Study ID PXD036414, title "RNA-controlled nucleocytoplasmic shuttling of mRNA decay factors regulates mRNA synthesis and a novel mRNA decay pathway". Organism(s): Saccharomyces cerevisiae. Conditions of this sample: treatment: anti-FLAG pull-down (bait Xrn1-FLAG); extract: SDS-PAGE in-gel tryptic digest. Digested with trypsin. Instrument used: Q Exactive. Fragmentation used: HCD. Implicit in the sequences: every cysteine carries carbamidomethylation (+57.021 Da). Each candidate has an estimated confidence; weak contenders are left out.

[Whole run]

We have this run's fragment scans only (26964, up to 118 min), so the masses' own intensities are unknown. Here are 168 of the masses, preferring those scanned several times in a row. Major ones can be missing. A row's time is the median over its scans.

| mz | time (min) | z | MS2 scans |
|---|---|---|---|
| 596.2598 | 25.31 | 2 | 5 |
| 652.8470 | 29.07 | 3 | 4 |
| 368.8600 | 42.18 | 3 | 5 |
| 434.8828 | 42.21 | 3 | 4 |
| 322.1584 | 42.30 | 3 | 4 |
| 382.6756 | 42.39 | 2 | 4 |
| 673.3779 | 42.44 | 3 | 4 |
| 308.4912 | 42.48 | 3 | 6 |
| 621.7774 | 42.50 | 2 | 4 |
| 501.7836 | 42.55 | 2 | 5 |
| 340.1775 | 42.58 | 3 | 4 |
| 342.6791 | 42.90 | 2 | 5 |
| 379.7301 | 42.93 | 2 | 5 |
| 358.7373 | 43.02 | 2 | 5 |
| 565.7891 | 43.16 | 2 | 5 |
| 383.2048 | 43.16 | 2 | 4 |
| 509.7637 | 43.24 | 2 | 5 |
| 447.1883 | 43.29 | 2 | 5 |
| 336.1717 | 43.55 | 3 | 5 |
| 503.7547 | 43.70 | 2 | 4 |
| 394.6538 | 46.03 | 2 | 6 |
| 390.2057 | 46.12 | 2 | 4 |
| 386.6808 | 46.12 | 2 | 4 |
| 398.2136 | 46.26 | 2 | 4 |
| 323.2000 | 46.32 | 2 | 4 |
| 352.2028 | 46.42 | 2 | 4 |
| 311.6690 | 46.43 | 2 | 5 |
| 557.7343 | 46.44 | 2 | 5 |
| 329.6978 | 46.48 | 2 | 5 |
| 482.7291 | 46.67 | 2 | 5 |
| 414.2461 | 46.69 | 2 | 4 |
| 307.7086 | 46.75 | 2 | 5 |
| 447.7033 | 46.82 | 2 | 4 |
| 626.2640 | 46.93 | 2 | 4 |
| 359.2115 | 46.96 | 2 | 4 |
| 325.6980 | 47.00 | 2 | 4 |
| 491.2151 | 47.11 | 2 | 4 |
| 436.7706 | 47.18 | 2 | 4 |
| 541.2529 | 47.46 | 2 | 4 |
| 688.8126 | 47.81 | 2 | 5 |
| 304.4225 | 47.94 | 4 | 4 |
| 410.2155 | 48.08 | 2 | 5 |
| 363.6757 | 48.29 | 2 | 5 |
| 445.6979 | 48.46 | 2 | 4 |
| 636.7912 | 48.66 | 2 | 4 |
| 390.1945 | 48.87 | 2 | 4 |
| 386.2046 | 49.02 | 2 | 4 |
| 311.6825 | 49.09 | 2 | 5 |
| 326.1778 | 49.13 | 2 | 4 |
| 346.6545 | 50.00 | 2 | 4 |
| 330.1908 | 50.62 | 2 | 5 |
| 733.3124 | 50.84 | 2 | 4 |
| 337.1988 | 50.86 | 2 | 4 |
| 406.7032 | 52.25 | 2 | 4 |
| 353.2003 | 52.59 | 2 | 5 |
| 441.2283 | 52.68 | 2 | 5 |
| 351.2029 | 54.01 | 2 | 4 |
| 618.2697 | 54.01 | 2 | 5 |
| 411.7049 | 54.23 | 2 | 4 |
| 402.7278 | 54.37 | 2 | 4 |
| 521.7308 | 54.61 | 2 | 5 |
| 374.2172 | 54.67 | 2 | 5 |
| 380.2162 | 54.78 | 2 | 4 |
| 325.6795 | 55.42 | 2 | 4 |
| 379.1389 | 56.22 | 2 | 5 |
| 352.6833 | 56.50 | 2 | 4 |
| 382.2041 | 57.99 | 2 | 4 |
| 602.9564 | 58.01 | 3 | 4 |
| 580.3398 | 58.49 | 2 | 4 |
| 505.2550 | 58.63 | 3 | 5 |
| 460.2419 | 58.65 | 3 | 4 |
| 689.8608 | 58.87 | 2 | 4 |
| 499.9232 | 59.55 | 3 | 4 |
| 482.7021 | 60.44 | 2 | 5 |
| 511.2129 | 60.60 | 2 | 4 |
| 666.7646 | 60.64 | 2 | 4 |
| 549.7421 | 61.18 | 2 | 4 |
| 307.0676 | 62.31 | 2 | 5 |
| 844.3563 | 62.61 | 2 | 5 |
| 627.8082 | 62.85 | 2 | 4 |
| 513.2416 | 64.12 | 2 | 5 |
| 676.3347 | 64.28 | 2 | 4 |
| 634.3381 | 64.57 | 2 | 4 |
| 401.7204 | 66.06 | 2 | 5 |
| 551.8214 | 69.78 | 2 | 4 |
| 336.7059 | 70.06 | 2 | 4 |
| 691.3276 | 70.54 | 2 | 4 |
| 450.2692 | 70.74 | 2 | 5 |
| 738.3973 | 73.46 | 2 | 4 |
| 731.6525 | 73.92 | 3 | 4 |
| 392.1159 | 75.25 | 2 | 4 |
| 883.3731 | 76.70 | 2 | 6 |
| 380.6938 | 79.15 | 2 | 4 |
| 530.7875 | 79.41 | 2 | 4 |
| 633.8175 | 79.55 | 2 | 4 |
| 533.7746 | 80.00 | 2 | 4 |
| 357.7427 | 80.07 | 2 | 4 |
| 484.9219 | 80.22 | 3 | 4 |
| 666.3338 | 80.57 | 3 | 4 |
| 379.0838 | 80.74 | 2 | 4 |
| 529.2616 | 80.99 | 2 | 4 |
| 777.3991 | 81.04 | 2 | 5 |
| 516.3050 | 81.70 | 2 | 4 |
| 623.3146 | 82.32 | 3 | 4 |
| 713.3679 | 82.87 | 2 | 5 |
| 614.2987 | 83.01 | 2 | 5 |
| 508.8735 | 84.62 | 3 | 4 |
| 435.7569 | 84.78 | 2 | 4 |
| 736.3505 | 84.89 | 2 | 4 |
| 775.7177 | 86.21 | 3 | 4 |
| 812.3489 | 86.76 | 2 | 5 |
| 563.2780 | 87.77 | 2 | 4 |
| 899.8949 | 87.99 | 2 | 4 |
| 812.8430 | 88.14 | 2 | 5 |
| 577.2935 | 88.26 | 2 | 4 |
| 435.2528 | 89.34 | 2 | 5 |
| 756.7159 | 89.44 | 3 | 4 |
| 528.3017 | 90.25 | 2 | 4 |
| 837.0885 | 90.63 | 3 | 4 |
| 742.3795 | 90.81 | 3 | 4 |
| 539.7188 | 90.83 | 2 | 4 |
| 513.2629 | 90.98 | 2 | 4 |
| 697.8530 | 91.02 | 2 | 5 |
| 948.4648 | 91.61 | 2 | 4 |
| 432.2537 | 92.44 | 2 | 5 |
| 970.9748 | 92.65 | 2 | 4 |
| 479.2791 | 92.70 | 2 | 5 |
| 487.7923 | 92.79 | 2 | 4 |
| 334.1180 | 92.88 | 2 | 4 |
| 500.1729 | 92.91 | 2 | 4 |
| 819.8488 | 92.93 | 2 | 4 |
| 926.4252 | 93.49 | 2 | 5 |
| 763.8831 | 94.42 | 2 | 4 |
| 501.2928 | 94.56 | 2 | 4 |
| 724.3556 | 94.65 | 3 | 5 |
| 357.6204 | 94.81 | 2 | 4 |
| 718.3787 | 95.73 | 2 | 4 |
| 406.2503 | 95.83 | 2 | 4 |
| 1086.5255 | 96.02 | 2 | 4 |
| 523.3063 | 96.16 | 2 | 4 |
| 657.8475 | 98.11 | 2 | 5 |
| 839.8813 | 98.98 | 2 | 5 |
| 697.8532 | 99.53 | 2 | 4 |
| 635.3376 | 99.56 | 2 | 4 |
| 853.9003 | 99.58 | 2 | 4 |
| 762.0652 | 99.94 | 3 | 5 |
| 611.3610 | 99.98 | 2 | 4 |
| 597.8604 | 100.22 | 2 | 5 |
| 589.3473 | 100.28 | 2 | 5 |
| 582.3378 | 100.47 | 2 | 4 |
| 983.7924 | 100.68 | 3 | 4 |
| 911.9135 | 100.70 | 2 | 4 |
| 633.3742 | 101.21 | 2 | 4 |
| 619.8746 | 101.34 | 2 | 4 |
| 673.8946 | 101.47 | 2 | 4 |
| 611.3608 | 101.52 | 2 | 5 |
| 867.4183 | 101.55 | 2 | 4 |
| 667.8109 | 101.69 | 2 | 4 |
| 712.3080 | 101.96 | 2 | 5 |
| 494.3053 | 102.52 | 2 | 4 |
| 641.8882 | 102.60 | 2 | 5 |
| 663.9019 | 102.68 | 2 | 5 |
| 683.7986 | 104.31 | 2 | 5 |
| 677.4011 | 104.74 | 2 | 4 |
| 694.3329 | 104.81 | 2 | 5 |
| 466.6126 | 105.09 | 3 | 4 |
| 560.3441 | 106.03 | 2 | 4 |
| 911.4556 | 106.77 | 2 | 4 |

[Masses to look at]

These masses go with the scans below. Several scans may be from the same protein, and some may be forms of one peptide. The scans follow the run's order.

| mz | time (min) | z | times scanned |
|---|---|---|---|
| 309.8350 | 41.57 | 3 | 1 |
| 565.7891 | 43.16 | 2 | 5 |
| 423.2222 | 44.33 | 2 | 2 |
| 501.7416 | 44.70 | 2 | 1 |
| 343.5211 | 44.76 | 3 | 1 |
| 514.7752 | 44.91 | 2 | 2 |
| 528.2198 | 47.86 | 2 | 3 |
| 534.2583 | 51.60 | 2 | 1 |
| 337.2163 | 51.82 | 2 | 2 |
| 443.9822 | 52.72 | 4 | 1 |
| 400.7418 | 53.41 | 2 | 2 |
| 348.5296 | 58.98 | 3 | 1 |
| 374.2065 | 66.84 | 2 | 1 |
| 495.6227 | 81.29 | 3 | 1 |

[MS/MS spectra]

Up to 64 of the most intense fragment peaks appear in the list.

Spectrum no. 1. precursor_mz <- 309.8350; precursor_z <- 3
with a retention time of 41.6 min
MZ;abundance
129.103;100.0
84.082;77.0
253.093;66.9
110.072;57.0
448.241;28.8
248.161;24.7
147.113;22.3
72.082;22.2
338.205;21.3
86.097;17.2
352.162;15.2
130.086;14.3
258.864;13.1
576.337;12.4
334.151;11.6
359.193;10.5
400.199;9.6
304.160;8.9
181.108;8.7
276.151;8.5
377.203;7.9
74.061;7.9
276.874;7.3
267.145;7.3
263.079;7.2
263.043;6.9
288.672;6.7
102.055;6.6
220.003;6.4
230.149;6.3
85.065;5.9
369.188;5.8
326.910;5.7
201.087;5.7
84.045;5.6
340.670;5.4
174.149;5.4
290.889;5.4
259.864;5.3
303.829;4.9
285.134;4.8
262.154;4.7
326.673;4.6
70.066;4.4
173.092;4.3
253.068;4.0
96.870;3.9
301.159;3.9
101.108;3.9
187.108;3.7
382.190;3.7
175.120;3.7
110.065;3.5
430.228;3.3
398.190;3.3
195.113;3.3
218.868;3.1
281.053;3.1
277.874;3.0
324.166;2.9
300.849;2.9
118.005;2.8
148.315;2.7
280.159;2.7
Interpretation: HDVKAETK (confidence 99%)
Matched peaks: 72.082 -> immonium V, 74.061 -> y(1)²⁺, 84.045 -> immonium E-H2O, 84.082 -> immonium K-NH3, 101.108 -> immonium K, 102.055 -> immonium E, 110.072 -> immonium H, 129.103 -> y(1)-H2O, 130.086 -> y(1)-NH3, 147.113 -> y(1), 173.092 -> int. AE-CO, 201.087 -> int. AE, 230.149 -> y(2)-H2O, 248.161 -> y(2), 253.093 -> b(2), 267.145 -> b(5)-H2O²⁺, 276.151 -> b(5)²⁺, 280.159 -> y(5)-NH3²⁺, 288.672 -> y(5)²⁺, 303.829 -> prec-H2O³⁺, 304.160 -> prec-NH3³⁺, 324.166 -> a(3), 334.151 -> b(3)-H2O, 338.205 -> y(6)²⁺, 340.670 -> b(6)²⁺, 352.162 -> b(3), 359.193 -> y(3)-H2O, 377.203 -> y(3), 382.190 -> b(7)-H2O²⁺, 430.228 -> y(4)-H2O, 448.241 -> y(4), 576.337 -> y(5)

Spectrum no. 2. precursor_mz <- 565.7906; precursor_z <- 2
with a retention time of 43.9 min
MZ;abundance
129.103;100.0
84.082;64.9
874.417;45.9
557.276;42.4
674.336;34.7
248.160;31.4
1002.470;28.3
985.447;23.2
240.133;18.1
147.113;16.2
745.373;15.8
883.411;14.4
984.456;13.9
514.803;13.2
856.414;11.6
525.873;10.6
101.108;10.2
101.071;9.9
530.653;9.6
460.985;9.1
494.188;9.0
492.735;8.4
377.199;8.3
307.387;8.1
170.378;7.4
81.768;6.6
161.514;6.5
Interpretation: KQEAPAEETK (confidence 99%)
Matched peaks: 84.082 -> immonium K-NH3, 101.071 -> immonium Q, 101.108 -> a(1), 129.103 -> y(1)-H2O, 147.113 -> y(1), 240.133 -> b(2)-NH3, 248.160 -> y(2), 377.199 -> y(3), 492.735 -> b(9)²⁺, 557.276 -> prec-NH3²⁺, 674.336 -> y(6), 745.373 -> y(7), 856.414 -> y(8)-H2O, 874.417 -> y(8), 883.411 -> b(8), 984.456 -> b(9), 985.447 -> y(9)-NH3, 1002.470 -> y(9)

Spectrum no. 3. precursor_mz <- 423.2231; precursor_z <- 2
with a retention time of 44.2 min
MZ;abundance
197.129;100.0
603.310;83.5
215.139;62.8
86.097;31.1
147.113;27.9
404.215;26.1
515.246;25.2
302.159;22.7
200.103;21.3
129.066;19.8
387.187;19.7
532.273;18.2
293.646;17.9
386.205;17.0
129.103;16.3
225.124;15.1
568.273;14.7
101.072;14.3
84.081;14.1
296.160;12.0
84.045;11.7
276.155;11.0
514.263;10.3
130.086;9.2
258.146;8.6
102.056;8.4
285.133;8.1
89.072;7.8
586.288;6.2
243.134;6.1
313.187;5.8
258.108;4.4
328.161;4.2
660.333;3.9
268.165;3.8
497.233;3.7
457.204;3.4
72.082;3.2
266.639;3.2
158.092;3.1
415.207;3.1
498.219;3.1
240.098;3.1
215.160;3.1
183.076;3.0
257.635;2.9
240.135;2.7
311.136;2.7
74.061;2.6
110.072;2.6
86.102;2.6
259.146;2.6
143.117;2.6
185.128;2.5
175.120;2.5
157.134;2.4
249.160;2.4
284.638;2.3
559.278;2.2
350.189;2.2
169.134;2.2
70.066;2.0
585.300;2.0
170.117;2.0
Interpretation: EIAQQEK (confidence 99%)
Matched peaks: 84.045 -> immonium E-H2O, 84.081 -> immonium K-NH3, 86.097 -> immonium L/I, 101.072 -> immonium Q, 102.056 -> a(1), 129.103 -> y(1)-H2O, 130.086 -> y(1)-NH3, 147.113 -> y(1), 157.134 -> int. IA-CO, 185.128 -> int. IA, 200.103 -> int. AQ, 215.139 -> a(2), 225.124 -> b(2)-H2O, 240.098 -> int. QE-H2O, 243.134 -> b(2), 257.635 -> y(4)-H2O²⁺, 258.108 -> int. QE, 258.146 -> y(2)-H2O, 266.639 -> y(4)²⁺, 276.155 -> y(2), 293.646 -> y(5)-NH3²⁺, 296.160 -> b(3)-H2O, 302.159 -> y(5)²⁺, 313.187 -> int. IAQ, 328.161 -> int. AQQ, 350.189 -> y(6)-NH3²⁺, 386.205 -> y(3)-H2O, 387.187 -> y(3)-NH3, 404.215 -> y(3), 457.204 -> int. AQQE, 514.263 -> y(4)-H2O, 515.246 -> y(4)-NH3, 532.273 -> y(4), 585.300 -> y(5)-H2O, 586.288 -> y(5)-NH3, 603.310 -> y(5)

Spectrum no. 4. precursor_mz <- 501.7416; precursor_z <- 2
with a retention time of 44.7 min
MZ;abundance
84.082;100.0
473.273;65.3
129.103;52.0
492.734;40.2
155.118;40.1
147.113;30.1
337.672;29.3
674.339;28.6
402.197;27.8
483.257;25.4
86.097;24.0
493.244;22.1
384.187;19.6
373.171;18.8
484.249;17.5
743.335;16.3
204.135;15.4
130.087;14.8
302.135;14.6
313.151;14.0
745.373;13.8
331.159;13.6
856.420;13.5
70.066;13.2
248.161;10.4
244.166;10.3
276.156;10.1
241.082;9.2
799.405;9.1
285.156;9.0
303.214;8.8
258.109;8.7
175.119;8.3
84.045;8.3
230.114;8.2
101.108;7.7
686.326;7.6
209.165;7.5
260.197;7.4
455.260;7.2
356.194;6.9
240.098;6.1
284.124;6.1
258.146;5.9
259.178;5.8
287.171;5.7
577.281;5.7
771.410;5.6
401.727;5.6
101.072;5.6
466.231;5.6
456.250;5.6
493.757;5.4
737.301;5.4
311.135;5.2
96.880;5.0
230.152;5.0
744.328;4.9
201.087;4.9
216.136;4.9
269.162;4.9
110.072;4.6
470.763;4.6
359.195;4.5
Compared with scan 2, this peptide measures about 128.10 Da lighter. The peaks in common include scan 2's y(1), y(2), y(6) and y(7).
Interpretation: QEAPAEETK (confidence 99%)
Matched peaks: 70.066 -> immonium P, 84.045 -> immonium E-H2O, 84.082 -> immonium K-NH3, 101.072 -> a(1), 101.108 -> immonium K, 129.103 -> y(1)-H2O, 130.087 -> y(1)-NH3, 147.113 -> y(1), 230.114 -> a(2), 230.152 -> y(2)-H2O, 240.098 -> b(2)-H2O, 241.082 -> b(2)-NH3, 248.161 -> y(2), 258.109 -> b(2), 311.135 -> b(3)-H2O, 337.672 -> y(6)²⁺, 359.195 -> y(3)-H2O, 492.734 -> prec-H2O²⁺, 577.281 -> y(5), 674.339 -> y(6), 737.301 -> b(7)-H2O, 745.373 -> y(7)

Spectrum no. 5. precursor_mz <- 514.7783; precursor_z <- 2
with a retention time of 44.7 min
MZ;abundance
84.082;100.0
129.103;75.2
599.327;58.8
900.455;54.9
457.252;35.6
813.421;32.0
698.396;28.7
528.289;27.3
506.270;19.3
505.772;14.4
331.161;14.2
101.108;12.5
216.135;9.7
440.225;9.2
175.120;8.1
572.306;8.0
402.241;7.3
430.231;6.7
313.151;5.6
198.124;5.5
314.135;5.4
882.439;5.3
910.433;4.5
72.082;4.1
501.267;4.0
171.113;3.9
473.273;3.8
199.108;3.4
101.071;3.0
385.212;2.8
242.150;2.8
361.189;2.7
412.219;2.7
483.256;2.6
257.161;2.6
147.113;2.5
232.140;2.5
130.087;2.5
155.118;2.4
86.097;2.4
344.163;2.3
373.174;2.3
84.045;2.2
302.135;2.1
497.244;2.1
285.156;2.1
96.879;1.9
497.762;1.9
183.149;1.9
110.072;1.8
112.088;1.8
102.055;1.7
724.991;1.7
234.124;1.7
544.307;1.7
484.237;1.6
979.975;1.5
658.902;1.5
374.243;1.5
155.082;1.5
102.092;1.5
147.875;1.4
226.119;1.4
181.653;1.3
Interpretation: KSDVAAPQGR (confidence 99%)
Matched peaks: 72.082 -> immonium V, 84.045 -> immonium Q-NH3, 84.082 -> immonium K-NH3, 101.071 -> immonium Q, 101.108 -> a(1), 112.088 -> immonium R-NH3, 171.113 -> int. VA, 175.120 -> y(1), 198.124 -> b(2)-H2O, 199.108 -> b(2)-NH3, 216.135 -> b(2), 226.119 -> int. PQ, 232.140 -> y(2), 242.150 -> int. VAA, 302.135 -> int. SDV, 313.151 -> b(3)-H2O, 314.135 -> b(3)-NH3, 331.161 -> b(3), 373.174 -> int. SDVA, 412.219 -> b(4)-H2O, 430.231 -> b(4), 440.225 -> y(4)-NH3, 457.252 -> y(4), 473.273 -> a(5), 483.256 -> b(5)-H2O, 484.237 -> b(5)-NH3, 501.267 -> b(5), 505.772 -> prec-H2O²⁺, 506.270 -> prec-NH3²⁺, 528.289 -> y(5), 544.307 -> a(6), 572.306 -> b(6), 599.327 -> y(6), 698.396 -> y(7), 813.421 -> y(8), 882.439 -> y(9)-H2O, 900.455 -> y(9)

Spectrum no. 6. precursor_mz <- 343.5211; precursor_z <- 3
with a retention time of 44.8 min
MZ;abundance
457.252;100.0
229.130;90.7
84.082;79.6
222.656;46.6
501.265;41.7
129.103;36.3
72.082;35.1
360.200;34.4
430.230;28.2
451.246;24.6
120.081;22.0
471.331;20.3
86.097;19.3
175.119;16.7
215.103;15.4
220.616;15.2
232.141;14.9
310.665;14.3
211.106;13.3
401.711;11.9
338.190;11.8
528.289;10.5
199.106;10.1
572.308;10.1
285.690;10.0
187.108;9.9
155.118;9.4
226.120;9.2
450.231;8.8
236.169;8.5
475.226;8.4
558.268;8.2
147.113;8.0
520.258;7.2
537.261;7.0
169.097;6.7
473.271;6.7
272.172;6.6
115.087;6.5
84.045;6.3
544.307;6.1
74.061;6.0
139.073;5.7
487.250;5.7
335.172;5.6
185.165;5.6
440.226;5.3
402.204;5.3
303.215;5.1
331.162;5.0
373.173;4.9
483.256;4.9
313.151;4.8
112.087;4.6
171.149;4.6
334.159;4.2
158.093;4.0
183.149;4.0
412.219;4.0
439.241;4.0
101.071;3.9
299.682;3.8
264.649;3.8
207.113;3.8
Same neutral mass as scan 5, in a different charge state and at about the same time. Shared peaks include scan 5's b(3), b(4), b(5), b(6), y(1), y(2), y(4) and y(5).
Interpretation: KSDVAAPQGR (confidence 99%)
Matched peaks: 72.082 -> immonium V, 84.045 -> immonium Q-NH3, 84.082 -> immonium K-NH3, 101.071 -> immonium Q, 112.087 -> immonium R-NH3, 158.093 -> y(1)-NH3, 169.097 -> int. AP, 175.119 -> y(1), 187.108 -> int. DV-CO, 199.106 -> b(2)-NH3, 215.103 -> int. DV, 220.616 -> y(4)-NH3²⁺, 226.120 -> int. PQ, 229.130 -> y(4)²⁺, 232.141 -> y(2), 264.649 -> y(5)²⁺, 313.151 -> b(3)-H2O, 331.162 -> b(3), 360.200 -> y(3), 373.173 -> int. SDVA, 412.219 -> b(4)-H2O, 430.230 -> b(4), 439.241 -> y(4)-H2O, 440.226 -> y(4)-NH3, 457.252 -> y(4), 473.271 -> a(5), 483.256 -> b(5)-H2O, 501.265 -> b(5), 528.289 -> y(5), 544.307 -> a(6), 572.308 -> b(6)

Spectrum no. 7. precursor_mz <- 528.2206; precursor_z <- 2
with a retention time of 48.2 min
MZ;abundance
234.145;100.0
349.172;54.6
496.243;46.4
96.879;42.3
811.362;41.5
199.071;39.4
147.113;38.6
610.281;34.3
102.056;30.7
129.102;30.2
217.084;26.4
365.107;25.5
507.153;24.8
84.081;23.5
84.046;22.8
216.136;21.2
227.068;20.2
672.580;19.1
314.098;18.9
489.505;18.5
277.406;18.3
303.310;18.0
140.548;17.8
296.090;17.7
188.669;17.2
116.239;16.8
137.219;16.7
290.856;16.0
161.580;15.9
Interpretation: EDSNNFDSK (confidence 99%)
Matched peaks: 84.046 -> immonium E-H2O, 84.081 -> immonium K-NH3, 102.056 -> a(1), 129.102 -> y(1)-H2O, 147.113 -> y(1), 216.136 -> y(2)-H2O, 217.084 -> a(2), 227.068 -> b(2)-H2O, 234.145 -> y(2), 314.098 -> b(3)-H2O, 349.172 -> y(3), 496.243 -> y(4), 610.281 -> y(5), 811.362 -> y(7)

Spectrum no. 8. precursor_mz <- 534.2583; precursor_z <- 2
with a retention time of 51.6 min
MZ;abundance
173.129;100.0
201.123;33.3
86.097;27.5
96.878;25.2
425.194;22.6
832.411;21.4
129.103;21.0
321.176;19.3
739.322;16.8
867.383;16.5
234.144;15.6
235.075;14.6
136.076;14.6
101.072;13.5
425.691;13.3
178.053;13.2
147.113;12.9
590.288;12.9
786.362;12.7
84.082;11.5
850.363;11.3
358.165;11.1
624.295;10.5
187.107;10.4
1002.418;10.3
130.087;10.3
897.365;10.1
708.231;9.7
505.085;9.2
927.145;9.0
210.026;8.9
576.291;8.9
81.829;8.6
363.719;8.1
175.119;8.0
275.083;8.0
Interpretation: SLQDM[+15.9949]GVSSK (confidence 99%)
Matched peaks: 84.082 -> immonium K-NH3, 86.097 -> immonium L/I, 101.072 -> immonium Q, 129.103 -> y(1)-H2O, 130.087 -> y(1)-NH3, 147.113 -> y(1), 173.129 -> a(2), 187.107 -> int. VS, 201.123 -> b(2), 234.144 -> y(2), 321.176 -> y(3), 425.194 -> y(8)-H2O²⁺, 624.295 -> y(6), 739.322 -> y(7), 850.363 -> y(8)-NH3, 867.383 -> y(8)

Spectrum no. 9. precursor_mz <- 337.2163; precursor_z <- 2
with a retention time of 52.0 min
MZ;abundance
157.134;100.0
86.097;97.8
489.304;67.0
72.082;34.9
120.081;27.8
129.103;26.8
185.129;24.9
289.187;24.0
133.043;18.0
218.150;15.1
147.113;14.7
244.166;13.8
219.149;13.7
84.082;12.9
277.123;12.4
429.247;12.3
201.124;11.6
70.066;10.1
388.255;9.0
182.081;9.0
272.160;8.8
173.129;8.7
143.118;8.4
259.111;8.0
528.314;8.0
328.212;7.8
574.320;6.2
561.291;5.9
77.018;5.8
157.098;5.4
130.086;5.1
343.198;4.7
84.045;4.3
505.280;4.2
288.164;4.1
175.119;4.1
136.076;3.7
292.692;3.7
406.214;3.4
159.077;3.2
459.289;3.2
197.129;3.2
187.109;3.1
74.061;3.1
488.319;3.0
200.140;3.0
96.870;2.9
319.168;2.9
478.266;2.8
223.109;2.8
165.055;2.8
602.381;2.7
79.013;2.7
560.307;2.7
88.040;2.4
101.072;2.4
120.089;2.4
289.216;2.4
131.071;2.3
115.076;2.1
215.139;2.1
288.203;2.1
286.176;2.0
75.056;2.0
Interpretation: AITVAAK (confidence 99%)
Matched peaks: 72.082 -> immonium V, 74.061 -> immonium T, 84.082 -> immonium K-NH3, 86.097 -> immonium L/I, 129.103 -> y(1)-H2O, 130.086 -> y(1)-NH3, 147.113 -> y(1), 157.134 -> a(2), 185.129 -> b(2), 197.129 -> int. IT-H2O, 200.140 -> y(2)-H2O, 201.124 -> y(2)-NH3, 215.139 -> int. IT, 218.150 -> y(2), 272.160 -> y(3)-NH3, 286.176 -> b(3), 289.187 -> y(3), 292.692 -> y(6)-H2O²⁺, 328.212 -> prec-H2O²⁺, 343.198 -> int. TVAA, 388.255 -> y(4), 489.304 -> y(5), 602.381 -> y(6)

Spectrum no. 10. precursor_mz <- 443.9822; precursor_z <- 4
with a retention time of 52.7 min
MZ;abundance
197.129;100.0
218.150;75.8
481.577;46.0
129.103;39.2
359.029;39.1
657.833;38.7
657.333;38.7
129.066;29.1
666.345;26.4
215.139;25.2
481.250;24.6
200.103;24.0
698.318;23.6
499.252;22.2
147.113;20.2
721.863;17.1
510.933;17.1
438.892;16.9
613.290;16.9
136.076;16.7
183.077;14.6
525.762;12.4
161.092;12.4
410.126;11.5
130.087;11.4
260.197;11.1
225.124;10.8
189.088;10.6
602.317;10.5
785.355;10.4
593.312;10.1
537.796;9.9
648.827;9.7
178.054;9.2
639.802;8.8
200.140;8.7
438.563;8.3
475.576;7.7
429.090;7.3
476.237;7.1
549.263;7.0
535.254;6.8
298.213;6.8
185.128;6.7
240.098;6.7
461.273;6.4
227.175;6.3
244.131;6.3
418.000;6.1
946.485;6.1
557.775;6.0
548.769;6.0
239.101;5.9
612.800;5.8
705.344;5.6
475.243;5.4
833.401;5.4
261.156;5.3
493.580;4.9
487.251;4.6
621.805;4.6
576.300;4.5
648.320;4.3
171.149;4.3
Interpretation: EIAQQEKLQEDKDAK (confidence 99%)
Matched peaks: 129.103 -> y(1)-H2O, 130.087 -> y(1)-NH3, 147.113 -> y(1), 200.140 -> y(2)-H2O, 215.139 -> a(2), 218.150 -> y(2), 225.124 -> b(2)-H2O, 461.273 -> y(4), 487.251 -> y(12)³⁺, 510.933 -> y(13)³⁺, 537.796 -> y(9)²⁺, 576.300 -> y(5), 593.312 -> y(10)-H2O²⁺, 602.317 -> y(10)²⁺, 657.333 -> y(11)-H2O²⁺, 657.833 -> y(11)-NH3²⁺, 666.345 -> y(11)²⁺, 705.344 -> y(6), 721.863 -> y(12)-NH3²⁺, 833.401 -> y(7), 946.485 -> y(8)

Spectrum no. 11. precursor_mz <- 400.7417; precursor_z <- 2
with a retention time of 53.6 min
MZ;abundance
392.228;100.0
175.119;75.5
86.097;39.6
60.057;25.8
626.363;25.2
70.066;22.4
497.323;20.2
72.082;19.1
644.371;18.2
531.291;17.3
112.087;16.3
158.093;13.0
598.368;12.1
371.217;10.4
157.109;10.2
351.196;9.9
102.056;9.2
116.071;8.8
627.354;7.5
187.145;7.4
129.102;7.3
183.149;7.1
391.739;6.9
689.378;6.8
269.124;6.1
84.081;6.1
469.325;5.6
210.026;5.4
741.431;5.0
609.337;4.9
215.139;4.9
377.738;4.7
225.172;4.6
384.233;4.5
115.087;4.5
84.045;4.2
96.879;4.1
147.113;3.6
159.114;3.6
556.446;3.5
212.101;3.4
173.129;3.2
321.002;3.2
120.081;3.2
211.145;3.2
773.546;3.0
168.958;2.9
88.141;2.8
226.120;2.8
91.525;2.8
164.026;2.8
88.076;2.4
Interpretation: RLGGLER (confidence 98%)
Matched peaks: 84.045 -> immonium E-H2O, 86.097 -> immonium L/I, 102.056 -> immonium E, 112.087 -> immonium R-NH3, 157.109 -> y(1)-H2O, 158.093 -> y(1)-NH3, 175.119 -> y(1), 384.233 -> b(4), 391.739 -> prec-H2O²⁺, 392.228 -> prec-NH3²⁺, 469.325 -> a(5), 497.323 -> b(5), 531.291 -> y(5), 598.368 -> a(6), 609.337 -> b(6)-NH3, 626.363 -> b(6), 627.354 -> y(6)-NH3, 644.371 -> y(6)

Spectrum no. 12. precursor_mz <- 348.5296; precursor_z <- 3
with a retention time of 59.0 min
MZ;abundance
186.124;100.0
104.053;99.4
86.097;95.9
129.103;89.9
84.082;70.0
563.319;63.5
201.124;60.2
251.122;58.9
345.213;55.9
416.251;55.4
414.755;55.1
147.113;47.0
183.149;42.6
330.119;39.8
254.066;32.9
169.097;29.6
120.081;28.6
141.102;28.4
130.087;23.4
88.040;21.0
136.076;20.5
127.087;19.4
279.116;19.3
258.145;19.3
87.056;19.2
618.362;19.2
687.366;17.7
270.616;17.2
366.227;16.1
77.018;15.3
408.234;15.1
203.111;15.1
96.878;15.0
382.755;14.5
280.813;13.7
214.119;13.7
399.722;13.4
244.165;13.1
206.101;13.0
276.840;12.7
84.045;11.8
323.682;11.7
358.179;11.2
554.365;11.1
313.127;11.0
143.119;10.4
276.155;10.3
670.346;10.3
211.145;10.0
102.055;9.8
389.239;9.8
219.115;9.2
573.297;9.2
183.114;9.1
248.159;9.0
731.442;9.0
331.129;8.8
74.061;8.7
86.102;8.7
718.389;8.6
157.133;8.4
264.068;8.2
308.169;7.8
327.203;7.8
Interpretation: DLKPSNLEK (confidence 99%)
Matched peaks: 74.061 -> y(1)²⁺, 84.045 -> immonium E-H2O, 84.082 -> immonium K-NH3, 86.097 -> immonium L/I, 87.056 -> immonium N, 88.040 -> a(1), 102.055 -> immonium E, 129.103 -> y(1)-H2O, 130.087 -> y(1)-NH3, 147.113 -> y(1), 201.124 -> a(2), 258.145 -> y(2)-H2O, 276.155 -> y(2), 389.239 -> y(3), 399.722 -> y(7)-NH3²⁺, 408.234 -> y(7)²⁺, 670.346 -> y(6)-NH3, 687.366 -> y(6)

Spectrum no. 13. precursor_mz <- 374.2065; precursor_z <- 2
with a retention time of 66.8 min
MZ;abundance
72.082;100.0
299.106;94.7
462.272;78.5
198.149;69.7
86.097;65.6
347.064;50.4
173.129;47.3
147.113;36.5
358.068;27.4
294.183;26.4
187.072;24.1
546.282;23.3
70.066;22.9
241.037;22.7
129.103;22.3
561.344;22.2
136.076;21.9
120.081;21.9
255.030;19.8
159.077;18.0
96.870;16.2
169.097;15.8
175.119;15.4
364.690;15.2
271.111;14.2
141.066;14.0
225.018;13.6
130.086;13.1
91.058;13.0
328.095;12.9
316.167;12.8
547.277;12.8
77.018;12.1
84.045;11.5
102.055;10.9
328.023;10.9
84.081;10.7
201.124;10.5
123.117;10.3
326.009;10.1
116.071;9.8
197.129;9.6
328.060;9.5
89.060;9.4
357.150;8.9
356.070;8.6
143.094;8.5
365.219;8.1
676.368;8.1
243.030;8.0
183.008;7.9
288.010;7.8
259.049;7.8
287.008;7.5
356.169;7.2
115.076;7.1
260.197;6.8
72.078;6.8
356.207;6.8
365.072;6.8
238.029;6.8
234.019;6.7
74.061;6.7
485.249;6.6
Interpretation: ADVPAFK (confidence 99%)
Matched peaks: 70.066 -> immonium P, 72.082 -> immonium V, 84.081 -> immonium K-NH3, 120.081 -> immonium F, 129.103 -> y(1)-H2O, 130.086 -> y(1)-NH3, 147.113 -> y(1), 159.077 -> a(2), 187.072 -> b(2), 294.183 -> y(2), 316.167 -> int. PAF, 365.219 -> y(3), 462.272 -> y(4), 561.344 -> y(5), 676.368 -> y(6)

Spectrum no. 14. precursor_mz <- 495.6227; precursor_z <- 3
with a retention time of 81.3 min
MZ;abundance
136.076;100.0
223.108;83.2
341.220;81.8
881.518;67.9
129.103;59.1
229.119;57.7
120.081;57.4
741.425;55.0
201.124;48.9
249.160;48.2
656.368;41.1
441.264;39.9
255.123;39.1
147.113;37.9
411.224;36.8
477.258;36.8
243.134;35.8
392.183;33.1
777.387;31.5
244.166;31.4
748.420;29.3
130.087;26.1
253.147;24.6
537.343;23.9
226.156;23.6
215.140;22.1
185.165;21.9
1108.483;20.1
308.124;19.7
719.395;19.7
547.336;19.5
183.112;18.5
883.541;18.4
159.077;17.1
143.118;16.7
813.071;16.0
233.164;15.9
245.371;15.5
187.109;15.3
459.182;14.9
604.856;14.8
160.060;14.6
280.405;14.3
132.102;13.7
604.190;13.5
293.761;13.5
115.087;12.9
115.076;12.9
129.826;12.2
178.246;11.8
Interpretation: LYDLVPKPNINAK (confidence 90%)
Matched peaks: 129.103 -> y(1)-H2O, 130.087 -> y(1)-NH3, 136.076 -> immonium Y, 147.113 -> y(1), 201.124 -> y(2)-NH3, 249.160 -> a(2), 392.183 -> b(3), 441.264 -> y(8)²⁺, 547.336 -> y(10)²⁺, 604.856 -> y(11)²⁺, 656.368 -> y(6), 881.518 -> y(8)
Probably mixed in: SYGFPVPPK, 2+, precursor 496.27. Ions: 244.166 -> y(2), 308.124 -> b(3), 341.220 -> y(3), 537.343 -> y(5), 741.425 -> y(7)

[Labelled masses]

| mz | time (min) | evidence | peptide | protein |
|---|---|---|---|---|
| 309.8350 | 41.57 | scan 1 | HDVKAETK | PDC1 (or a close relative) |
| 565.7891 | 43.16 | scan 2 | KQEAPAEETK | LAT1 |
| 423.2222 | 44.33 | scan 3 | EIAQQEK | RTF1 |
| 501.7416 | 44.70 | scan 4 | QEAPAEETK | LAT1 |
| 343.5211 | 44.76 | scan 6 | KSDVAAPQGR | LAT1 |
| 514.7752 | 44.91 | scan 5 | KSDVAAPQGR | LAT1 |
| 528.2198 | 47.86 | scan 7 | EDSNNFDSK | RTF1 |
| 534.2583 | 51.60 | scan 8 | SLQDM[+15.9949]GVSSK | TPO3 |
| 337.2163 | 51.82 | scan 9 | AITVAAK | LAT1 |
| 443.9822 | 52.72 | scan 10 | EIAQQEKLQEDKDAK | RTF1 |
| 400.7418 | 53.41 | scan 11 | RLGGLER | RTF1 |
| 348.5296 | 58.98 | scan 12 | DLKPSNLEK | NUP188 |
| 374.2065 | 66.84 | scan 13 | ADVPAFK | LAT1 |
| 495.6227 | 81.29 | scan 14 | LYDLVPKPNINAK | WHI2 |

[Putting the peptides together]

- Scans 2, 4, 5, 6, 9 and 13: 5 peptides of Dihydrolipoyllysine-residue acetyltransferase component of pyruvate dehydrogenase complex, mitochondrial (LAT1, P12695). These scans cover residues 114-120, 147-156, 164-173 and 314-320 of its 482 residues.
- Scans 3, 7, 10 and 11: 4 peptides of RNA polymerase-associated protein RTF1 (RTF1, P53064). These scans cover residues 475-483, 511-525 and 539-545 of its 558 residues.